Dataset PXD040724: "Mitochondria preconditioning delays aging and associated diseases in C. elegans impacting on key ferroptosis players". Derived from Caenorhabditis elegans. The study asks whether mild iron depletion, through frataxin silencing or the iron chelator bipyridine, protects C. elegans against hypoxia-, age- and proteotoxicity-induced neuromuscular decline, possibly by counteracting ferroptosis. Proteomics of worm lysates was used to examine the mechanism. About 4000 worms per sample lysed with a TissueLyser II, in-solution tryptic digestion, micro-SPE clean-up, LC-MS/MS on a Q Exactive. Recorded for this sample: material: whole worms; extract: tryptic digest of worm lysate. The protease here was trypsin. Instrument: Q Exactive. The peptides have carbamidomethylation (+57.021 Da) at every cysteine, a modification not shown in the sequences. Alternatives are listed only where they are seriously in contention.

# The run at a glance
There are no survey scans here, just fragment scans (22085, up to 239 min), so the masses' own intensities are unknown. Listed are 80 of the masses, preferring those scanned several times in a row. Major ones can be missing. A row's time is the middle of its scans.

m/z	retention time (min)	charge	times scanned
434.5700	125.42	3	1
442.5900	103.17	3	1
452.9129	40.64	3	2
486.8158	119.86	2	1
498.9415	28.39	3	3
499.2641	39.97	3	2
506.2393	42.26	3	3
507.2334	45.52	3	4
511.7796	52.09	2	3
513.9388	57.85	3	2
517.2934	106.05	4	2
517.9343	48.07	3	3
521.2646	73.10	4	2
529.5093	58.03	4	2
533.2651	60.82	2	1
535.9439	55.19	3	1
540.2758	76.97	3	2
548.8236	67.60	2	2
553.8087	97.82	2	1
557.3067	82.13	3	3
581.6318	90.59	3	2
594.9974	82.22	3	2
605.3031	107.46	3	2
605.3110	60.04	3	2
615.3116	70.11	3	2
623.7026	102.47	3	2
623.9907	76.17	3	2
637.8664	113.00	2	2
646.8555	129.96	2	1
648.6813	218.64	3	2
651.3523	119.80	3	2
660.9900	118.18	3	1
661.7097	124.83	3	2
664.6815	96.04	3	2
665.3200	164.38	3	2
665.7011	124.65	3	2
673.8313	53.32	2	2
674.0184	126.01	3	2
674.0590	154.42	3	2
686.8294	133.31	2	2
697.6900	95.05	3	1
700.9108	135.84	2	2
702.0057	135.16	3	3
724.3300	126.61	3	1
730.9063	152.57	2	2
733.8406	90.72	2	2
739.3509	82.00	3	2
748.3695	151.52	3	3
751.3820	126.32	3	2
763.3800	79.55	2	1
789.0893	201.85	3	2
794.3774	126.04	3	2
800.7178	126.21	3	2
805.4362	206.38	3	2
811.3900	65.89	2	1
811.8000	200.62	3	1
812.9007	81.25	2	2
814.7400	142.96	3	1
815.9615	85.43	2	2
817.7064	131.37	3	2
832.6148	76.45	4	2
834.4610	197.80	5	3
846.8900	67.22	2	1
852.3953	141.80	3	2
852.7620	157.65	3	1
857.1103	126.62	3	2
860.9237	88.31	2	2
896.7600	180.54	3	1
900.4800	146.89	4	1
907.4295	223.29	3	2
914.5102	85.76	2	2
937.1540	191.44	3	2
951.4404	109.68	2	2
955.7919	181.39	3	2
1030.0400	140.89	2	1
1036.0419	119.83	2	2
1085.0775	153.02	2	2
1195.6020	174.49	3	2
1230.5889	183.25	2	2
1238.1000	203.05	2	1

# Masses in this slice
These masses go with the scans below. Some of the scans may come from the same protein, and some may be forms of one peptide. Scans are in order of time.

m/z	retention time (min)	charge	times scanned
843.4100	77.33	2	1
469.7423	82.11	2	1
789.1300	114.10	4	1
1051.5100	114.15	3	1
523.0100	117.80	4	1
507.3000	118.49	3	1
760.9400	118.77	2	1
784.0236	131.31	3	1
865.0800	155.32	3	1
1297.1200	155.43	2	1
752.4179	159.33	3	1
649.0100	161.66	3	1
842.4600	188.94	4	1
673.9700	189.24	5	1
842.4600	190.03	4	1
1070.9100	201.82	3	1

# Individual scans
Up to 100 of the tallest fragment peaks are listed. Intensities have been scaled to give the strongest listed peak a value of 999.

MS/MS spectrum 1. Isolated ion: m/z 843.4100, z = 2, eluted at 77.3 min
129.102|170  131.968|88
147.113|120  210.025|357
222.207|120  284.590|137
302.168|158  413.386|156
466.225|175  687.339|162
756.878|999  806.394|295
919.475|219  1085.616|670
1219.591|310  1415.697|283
Fragment matches: 129.102 = y1-H2O+, 147.113 = y1+, 466.225 = b5+, 756.878 = y13++, 806.394 = y7+, 919.475 = y8+, 1219.591 = y10+, 1415.697 = y12+
Rank 1: DGPPVWNIGDEETKK at M+1 (confidence 90%)
Protein: Fatty acid synthase (fasn-1, P91871)

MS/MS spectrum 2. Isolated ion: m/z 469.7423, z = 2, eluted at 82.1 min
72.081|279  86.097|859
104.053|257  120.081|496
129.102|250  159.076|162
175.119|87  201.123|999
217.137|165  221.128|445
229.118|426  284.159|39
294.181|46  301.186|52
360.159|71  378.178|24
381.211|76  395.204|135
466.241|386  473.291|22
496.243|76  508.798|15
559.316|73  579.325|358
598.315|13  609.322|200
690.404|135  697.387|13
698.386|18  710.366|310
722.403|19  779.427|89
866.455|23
Fragment matches: 86.097 = L/I immonium, 104.053 = M immonium, 175.119 = y1+, 201.123 = a2+, 229.118 = b2+, 360.159 = b3+, 378.178 = y3-NH3+, 395.204 = y3+, 466.241 = y4+, 579.325 = y5+, 710.366 = y6+
Rank 1: DIMLAYGR (confidence 99%)
Protein: Fatty acid synthase (fasn-1, P91871)
Apparently also in the isolation window: ASGILDSFK, charge 2, m/z 469.25; its peaks: 159.076 = b2+, 294.181 = y2+, 381.211 = y3+, 496.243 = y4+, 609.322 = y5+, 779.427 = y7+

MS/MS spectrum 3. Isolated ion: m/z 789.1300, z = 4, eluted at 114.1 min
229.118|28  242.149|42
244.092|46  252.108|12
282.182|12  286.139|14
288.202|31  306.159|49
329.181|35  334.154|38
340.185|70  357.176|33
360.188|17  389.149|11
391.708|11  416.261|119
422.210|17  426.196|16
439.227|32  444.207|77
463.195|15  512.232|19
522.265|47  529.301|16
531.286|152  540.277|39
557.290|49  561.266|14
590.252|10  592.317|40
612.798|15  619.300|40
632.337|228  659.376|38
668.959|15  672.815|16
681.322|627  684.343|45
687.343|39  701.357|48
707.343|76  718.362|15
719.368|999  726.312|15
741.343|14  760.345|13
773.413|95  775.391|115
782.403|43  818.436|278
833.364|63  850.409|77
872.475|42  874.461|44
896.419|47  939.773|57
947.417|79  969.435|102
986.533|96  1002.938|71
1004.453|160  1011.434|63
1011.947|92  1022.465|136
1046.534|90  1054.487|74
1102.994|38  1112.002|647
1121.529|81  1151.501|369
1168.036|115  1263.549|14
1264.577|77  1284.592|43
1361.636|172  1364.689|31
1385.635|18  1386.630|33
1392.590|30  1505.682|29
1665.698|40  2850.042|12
Fragment matches: 229.118 = int DI, 242.149 = int LQ, 244.092 = int QD, 286.139 = int AVD, 288.202 = y2+, 329.181 = b3+, 357.176 = int LQD, 360.188 = y6++, 389.149 = int DIC, 416.261 = y3+, 426.196 = b4-H2O+, 444.207 = b4+, 529.301 = a5+, 531.286 = y4+, 557.290 = b5+, 632.337 = y5+, 701.357 = y6-H2O+, 719.368 = y6+, 818.436 = y7+, 969.435 = b18++, 1046.534 = y9+, 1054.487 = b20++, 1102.994 = b21-H2O++, 1112.002 = b21++
Rank 1: SLQDICIEN[+0.9840]SAGHHATMAAVDLVSTDQIR (confidence 45%); SLQDICIENSAGHHATMAAVDLVSTDQIR at M+1 (confidence 25%)
Protein: Fatty acid synthase (fasn-1, P91871), if the peptide is right

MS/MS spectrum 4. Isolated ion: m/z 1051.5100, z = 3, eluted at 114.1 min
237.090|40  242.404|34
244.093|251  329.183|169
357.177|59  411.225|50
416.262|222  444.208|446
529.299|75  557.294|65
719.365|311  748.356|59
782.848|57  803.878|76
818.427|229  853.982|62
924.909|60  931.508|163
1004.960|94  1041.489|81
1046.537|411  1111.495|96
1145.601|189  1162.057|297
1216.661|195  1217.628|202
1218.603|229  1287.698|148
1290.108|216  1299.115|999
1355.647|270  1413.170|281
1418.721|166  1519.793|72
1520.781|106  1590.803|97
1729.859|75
Fragment matches: 244.093 = int QD, 329.183 = b3+, 357.177 = int LQD, 416.262 = y3+, 444.208 = b4+, 529.299 = a5+, 557.294 = b5+, 719.365 = y6+, 818.427 = y7+, 924.909 = b17-NH3++, 931.508 = y8+, 1046.537 = y9+, 1111.495 = b21++, 1145.601 = y10+, 1162.057 = y22++, 1216.661 = y11+, 1218.603 = y23++, 1287.698 = y12+, 1290.108 = y24-NH3++, 1418.721 = y13+, 1519.793 = y14+, 1590.803 = y15+
Rank 1: SLQDICIENSAGHHATMAAVDLVSTDQIR (confidence 99%)
Protein: Fatty acid synthase (fasn-1, P91871)

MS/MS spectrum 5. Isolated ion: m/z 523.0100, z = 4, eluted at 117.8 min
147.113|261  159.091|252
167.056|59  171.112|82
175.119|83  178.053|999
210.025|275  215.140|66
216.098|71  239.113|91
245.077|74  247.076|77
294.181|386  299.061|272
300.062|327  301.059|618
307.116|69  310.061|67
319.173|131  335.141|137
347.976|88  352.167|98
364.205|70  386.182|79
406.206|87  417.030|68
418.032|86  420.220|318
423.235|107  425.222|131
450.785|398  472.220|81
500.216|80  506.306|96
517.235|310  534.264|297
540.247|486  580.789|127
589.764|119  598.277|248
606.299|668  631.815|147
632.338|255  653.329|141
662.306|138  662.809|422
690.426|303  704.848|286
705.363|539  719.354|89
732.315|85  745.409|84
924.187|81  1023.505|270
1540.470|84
Fragment matches: 147.113 = y1+, 294.181 = y2+, 386.182 = int FTH, 406.206 = b3+, 425.222 = y3+, 517.235 = b4-NH3+, 534.264 = b4+, 540.247 = y4+, 580.789 = y9++, 589.764 = b9-NH3++, 598.277 = b9++, 653.329 = y5+, 662.306 = b10++, 704.848 = y11++, 1023.505 = y8+
Rank 1: KYNQFFTHEQLLDMFK (confidence 99%)
Protein: Fatty acid synthase (fasn-1, P91871)

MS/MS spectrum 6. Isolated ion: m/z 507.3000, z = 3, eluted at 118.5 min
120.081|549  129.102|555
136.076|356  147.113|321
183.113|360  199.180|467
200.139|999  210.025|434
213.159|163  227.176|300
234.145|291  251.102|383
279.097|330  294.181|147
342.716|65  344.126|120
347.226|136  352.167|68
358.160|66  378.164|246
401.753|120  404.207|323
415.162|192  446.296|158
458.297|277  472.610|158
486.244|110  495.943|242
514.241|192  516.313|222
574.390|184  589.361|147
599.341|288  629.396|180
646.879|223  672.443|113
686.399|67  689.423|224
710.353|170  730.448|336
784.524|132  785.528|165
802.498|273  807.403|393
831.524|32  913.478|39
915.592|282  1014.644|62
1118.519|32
Fragment matches: 129.102 = y1-H2O+, 136.076 = Y immonium, 147.113 = y1+, 200.139 = a2+, 234.145 = y2+, 347.226 = y3+, 378.164 = int DYV, 401.753 = y7++, 446.296 = y4+, 458.297 = y8++, 574.390 = y5+, 589.361 = y10++, 646.879 = y11++, 689.423 = y6+, 802.498 = y7+, 915.592 = y8+, 1014.644 = y9+
Rank 1: NLDYVLLDKVISK (confidence 90%)
Protein: Fatty acid synthase (fasn-1, P91871)

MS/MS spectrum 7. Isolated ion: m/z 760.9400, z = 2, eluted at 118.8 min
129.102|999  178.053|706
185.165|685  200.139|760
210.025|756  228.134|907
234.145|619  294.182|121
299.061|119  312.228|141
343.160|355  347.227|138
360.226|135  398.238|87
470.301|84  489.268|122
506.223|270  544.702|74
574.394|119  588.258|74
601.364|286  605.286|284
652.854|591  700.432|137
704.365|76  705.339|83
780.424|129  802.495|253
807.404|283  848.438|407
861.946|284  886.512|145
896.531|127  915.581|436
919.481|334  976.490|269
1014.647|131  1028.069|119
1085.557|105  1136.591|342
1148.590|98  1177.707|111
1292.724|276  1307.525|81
Fragment matches: 129.102 = y1-H2O+, 200.139 = a2+, 228.134 = b2+, 234.145 = y2+, 343.160 = b3+, 347.227 = y3+, 506.223 = b4+, 574.394 = y5+, 588.258 = b5-NH3+, 605.286 = b5+, 802.495 = y7+, 915.581 = y8+, 1014.647 = y9+, 1177.707 = y10+, 1292.724 = y11+
Rank 1: NLDYVLLDKVISK at M+1 (confidence 99%)
Protein: Fatty acid synthase (fasn-1, P91871)

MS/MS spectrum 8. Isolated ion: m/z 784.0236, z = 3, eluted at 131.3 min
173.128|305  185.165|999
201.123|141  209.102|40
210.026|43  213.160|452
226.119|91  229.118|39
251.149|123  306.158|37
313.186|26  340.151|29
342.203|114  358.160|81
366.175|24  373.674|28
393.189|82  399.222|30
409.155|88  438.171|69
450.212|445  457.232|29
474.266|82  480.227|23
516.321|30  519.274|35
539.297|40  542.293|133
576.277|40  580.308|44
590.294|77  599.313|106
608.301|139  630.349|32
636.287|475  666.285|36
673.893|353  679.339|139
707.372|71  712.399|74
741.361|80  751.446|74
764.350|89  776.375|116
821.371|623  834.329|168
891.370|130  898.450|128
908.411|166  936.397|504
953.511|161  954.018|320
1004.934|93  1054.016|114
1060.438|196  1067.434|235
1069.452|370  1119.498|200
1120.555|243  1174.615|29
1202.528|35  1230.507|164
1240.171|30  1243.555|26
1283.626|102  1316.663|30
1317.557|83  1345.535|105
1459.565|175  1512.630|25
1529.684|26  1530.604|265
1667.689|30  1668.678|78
Fragment matches: 185.165 = a2+, 201.123 = int VE-CO, 209.102 = int HA, 213.160 = b2+, 229.118 = int VE, 251.149 = int LH, 306.158 = y2+, 340.151 = int ELD-H2O, 342.203 = b3+, 358.160 = int ELD, 366.175 = int DLH, 373.674 = y6-H2O++, 393.189 = y3+, 438.171 = int HAND, 450.212 = y4+, 636.287 = y5+, 764.350 = y6+, 821.371 = y7+, 834.329 = y14++, 936.397 = y8+, 1004.934 = y17++, 1060.438 = y18-H2O++, 1067.434 = y9+, 1069.452 = y18++, 1120.555 = b10+, 1230.507 = y10+, 1283.626 = b11+, 1345.535 = y11+, 1459.565 = y12+, 1529.684 = b13+, 1530.604 = y13+
Rank 1: IVELDLHANDYMDGQWGSMR (confidence 99%)
Protein: Fatty acid synthase (fasn-1, P91871)

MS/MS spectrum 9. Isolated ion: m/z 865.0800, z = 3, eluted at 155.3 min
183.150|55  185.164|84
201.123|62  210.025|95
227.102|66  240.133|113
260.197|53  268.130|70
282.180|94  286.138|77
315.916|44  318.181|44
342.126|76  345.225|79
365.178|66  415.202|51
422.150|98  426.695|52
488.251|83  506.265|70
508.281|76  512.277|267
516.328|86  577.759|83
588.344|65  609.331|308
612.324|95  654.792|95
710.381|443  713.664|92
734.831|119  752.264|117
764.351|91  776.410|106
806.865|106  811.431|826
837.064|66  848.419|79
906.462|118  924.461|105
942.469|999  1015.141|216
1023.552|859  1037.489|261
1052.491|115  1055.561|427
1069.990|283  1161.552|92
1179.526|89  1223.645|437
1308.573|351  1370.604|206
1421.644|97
Fragment matches: 282.180 = int PAL, 318.181 = int GFL, 345.225 = y3+, 422.150 = int CNF, 488.251 = b5-H2O+, 506.265 = b5+, 508.281 = y4+, 609.331 = y5+, 612.324 = y11++, 710.381 = y6+, 811.431 = y7+, 924.461 = y8-H2O+, 942.469 = y8+, 1055.561 = y9+, 1223.645 = y11+, 1370.604 = b12+
Rank 1: STGFLICNFQSDPALMTTTYAVR (confidence 90%)
Protein: Fatty acid synthase (fasn-1, P91871)

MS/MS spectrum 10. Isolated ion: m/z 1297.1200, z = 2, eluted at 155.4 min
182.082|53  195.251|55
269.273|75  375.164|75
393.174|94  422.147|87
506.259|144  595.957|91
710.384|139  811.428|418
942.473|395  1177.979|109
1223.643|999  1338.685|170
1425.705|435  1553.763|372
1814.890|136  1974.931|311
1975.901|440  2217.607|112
The same neutral mass as scan 9, in a different charge state and at about the same time. Recurring here: that scan's b5+, y6+, y7+, y8+ and y11+.
Fragment matches: 375.164 = b4-H2O+, 393.174 = b4+, 422.147 = int CNF, 506.259 = b5+, 710.384 = y6+, 811.428 = y7+, 942.473 = y8+, 1223.643 = y11+, 1338.685 = y12+, 1425.705 = y13+, 1553.763 = y14+, 1814.890 = y16+, 1974.931 = y17+
Rank 1: STGFLICNFQSDPALMTTTYAVR (confidence 99%)
Protein: Fatty acid synthase (fasn-1, P91871)

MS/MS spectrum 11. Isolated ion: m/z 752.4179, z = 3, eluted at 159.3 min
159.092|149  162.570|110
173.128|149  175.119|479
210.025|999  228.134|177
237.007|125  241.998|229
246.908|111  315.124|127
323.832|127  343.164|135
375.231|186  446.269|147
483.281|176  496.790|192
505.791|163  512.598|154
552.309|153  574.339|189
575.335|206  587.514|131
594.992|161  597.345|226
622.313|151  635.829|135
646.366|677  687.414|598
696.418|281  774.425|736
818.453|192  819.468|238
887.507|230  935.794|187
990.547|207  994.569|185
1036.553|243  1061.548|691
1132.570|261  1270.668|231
Fragment matches: 175.119 = y1+, 228.134 = int NI, 375.231 = y3+, 446.269 = y4+, 496.790 = b10-H2O++, 505.791 = b10++, 574.339 = y5+, 597.345 = b6+, 646.366 = b13-NH3++, 687.414 = y6+, 696.418 = b7+, 818.453 = y7+, 1061.548 = y9+, 1132.570 = y10+
Rank 1: GRGVNIVLNSLANEMLQASLR (confidence 99%)
Protein: Fatty acid synthase (fasn-1, P91871)

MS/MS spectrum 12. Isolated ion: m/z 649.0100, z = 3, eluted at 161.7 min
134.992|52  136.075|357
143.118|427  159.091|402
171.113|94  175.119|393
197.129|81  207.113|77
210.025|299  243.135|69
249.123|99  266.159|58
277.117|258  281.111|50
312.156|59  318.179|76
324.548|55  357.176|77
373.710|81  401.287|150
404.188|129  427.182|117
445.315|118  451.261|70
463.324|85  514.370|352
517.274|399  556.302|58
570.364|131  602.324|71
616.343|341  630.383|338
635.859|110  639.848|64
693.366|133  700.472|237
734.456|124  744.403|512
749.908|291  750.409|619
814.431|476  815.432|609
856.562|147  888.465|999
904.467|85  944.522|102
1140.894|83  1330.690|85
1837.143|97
Fragment matches: 143.118 = a2+, 159.091 = W immonium, 171.113 = b2+, 175.119 = y1+, 243.135 = int EL, 249.123 = int FE-CO, 277.117 = int FE, 318.179 = b3+, 404.188 = y3+, 517.274 = y4+, 616.343 = y5+, 635.859 = y11++, 693.366 = y12++, 744.403 = y7+, 749.908 = y13++, 814.431 = y14++, 815.432 = y8+, 944.522 = b8+
Rank 1: GIFELDRLWAGAVLNDR (confidence 90%)
Protein: Fatty acid synthase (fasn-1, P91871)

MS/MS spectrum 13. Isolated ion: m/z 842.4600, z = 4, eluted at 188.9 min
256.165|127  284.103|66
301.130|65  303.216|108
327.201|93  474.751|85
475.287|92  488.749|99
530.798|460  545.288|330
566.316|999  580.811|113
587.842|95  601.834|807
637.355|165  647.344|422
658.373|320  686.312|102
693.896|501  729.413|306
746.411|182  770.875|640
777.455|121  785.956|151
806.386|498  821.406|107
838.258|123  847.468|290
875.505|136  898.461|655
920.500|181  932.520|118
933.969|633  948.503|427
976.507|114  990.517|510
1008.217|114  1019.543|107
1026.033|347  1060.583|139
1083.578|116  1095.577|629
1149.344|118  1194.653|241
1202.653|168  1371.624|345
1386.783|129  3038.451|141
Fragment matches: 256.165 = int AAI, 303.216 = y2+, 327.201 = int AAIA, 474.751 = y9++, 530.798 = b12++, 566.316 = b13++, 601.834 = b14++, 647.344 = y6+, 658.373 = b15++, 693.896 = b16++, 746.411 = y7+, 770.875 = y14++, 777.455 = b18-NH3++, 785.956 = b18++, 806.386 = y15++, 847.468 = y8+, 875.505 = b10+, 898.461 = y17++, 932.520 = b11+, 933.969 = y18++, 948.503 = y9+, 990.517 = y19++, 1026.033 = y20++, 1060.583 = b12+, 1095.577 = y10+, 1194.653 = y11+, 1202.653 = b14+, 1386.783 = b16+
Rank 1: ILIHGGAGGVGQAAIAIALAAGCEVFTTVGSAEKR at M+1 (confidence 99%)
Protein: Fatty acid synthase (fasn-1, P91871)

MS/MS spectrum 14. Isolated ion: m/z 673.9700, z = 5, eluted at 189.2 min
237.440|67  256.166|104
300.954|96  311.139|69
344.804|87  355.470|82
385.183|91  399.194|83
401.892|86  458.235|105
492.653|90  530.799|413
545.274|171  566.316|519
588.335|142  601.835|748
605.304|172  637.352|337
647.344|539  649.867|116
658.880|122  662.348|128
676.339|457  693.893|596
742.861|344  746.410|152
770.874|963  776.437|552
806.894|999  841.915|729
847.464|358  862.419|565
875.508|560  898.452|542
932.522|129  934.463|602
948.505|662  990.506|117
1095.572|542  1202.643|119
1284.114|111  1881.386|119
Fragment matches: 256.166 = int AAI, 530.799 = b12++, 566.316 = b13++, 601.835 = b14++, 647.344 = y6+, 649.867 = b15-NH3++, 662.348 = y12++, 693.893 = b16++, 746.410 = y7+, 770.874 = y14++, 776.437 = b9+, 841.915 = y16++, 847.464 = y8+, 875.508 = b10+, 898.452 = y17++, 932.522 = b11+, 948.505 = y9+, 990.506 = y19++, 1095.572 = y10+, 1202.643 = b14+
Rank 1: ILIHGGAGGVGQAAIAIALAAGCEVFTTVGSAEKR (confidence 90%)
Protein: Fatty acid synthase (fasn-1, P91871)

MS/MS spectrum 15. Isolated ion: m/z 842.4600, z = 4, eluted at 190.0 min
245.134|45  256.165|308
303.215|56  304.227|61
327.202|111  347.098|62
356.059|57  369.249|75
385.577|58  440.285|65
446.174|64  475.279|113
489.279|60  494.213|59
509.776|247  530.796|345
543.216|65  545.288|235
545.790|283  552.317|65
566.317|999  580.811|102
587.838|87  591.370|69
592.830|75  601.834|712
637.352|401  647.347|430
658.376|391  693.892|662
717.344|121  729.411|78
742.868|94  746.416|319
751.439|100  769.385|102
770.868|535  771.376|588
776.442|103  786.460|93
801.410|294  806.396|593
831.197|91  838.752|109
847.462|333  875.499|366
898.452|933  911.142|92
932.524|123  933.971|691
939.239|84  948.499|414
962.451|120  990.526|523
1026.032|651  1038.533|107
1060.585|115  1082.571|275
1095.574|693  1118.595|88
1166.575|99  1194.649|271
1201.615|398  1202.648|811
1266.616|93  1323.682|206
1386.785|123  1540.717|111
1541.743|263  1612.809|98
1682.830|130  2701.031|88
Fragment matches: 256.165 = int AAI, 303.215 = y2+, 327.202 = int AAIA, 369.249 = int AIAI, 530.796 = b12++, 566.317 = b13++, 591.370 = b6+, 592.830 = b14-H2O++, 601.834 = b14++, 647.347 = y6+, 658.376 = b15++, 693.892 = b16++, 746.416 = y7+, 770.868 = y14++, 771.376 = y14++ isotope, 776.442 = b9+, 806.396 = y15++, 847.462 = y8+, 875.499 = b10+, 898.452 = y17++, 932.524 = b11+, 933.971 = y18++, 948.499 = y9+, 990.526 = y19++, 1026.032 = y20++, 1060.585 = b12+, 1082.571 = y21++, 1095.574 = y10+, 1194.649 = y11+, 1202.648 = b14+, 1323.682 = y12+, 1386.785 = b16+, 1540.717 = y14+, 1682.830 = y16+
Rank 1: ILIHGGAGGVGQAAIAIALAAGCEVFTTVGSAEKR at M+1 (confidence 99%)
Protein: Fatty acid synthase (fasn-1, P91871)

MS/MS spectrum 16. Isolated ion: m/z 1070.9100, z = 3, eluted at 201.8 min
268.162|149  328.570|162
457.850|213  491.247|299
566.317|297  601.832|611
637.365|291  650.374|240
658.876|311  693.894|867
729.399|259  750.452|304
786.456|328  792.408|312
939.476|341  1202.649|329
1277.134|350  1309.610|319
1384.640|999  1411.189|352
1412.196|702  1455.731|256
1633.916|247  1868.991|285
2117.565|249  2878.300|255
Fragment matches: 491.247 = y5+, 566.317 = b13++, 601.832 = b14++, 693.894 = b16++, 792.408 = y8+, 939.476 = y9+, 1202.649 = b14+, 1309.610 = y12-H2O+, 1384.640 = y13+
Rank 1: ILIHGGAGGVGQAAIAIALAAGCEVFTTVGSAEK at M+1 (confidence 60%)
Protein: Fatty acid synthase (fasn-1, P91871), if the peptide is right

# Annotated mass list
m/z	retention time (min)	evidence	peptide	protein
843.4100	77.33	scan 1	DGPPVWNIGDEETKK at M+1	fasn-1
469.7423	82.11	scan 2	DIMLAYGR	fasn-1
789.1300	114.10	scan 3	SLQDICIEN[+0.9840]SAGHHATMAAVDLVSTDQIR (only a guess)	fasn-1, if the peptide is right
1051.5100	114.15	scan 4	SLQDICIENSAGHHATMAAVDLVSTDQIR	fasn-1
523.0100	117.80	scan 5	KYNQFFTHEQLLDMFK	fasn-1
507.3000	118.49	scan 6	NLDYVLLDKVISK	fasn-1
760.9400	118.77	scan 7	NLDYVLLDKVISK at M+1	fasn-1
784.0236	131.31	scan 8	IVELDLHANDYMDGQWGSMR	fasn-1
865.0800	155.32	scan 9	STGFLICNFQSDPALMTTTYAVR	fasn-1
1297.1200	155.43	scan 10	STGFLICNFQSDPALMTTTYAVR	fasn-1
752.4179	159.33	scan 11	GRGVNIVLNSLANEMLQASLR	fasn-1
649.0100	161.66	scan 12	GIFELDRLWAGAVLNDR	fasn-1
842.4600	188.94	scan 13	ILIHGGAGGVGQAAIAIALAAGCEVFTTVGSAEKR at M+1	fasn-1
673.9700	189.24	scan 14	ILIHGGAGGVGQAAIAIALAAGCEVFTTVGSAEKR	fasn-1
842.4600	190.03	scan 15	ILIHGGAGGVGQAAIAIALAAGCEVFTTVGSAEKR at M+1	fasn-1
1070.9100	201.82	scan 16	ILIHGGAGGVGQAAIAIALAAGCEVFTTVGSAEK at M+1 (uncertain)	fasn-1, if the peptide is right

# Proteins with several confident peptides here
- Scans 1, 2, 4, 5, 6, 7, 8, 9, 10, 11, 12, 13, 14 and 15: 10 peptides of Fatty acid synthase (fasn-1, P91871). These scans cover residues 1277-1293, 1297-1325, 1380-1392, 1443-1481, 1566-1600, 1665-1672, 1761-1795 and 1828-1848 of its 2613 residues. Scans 3 and 16 may belong here too.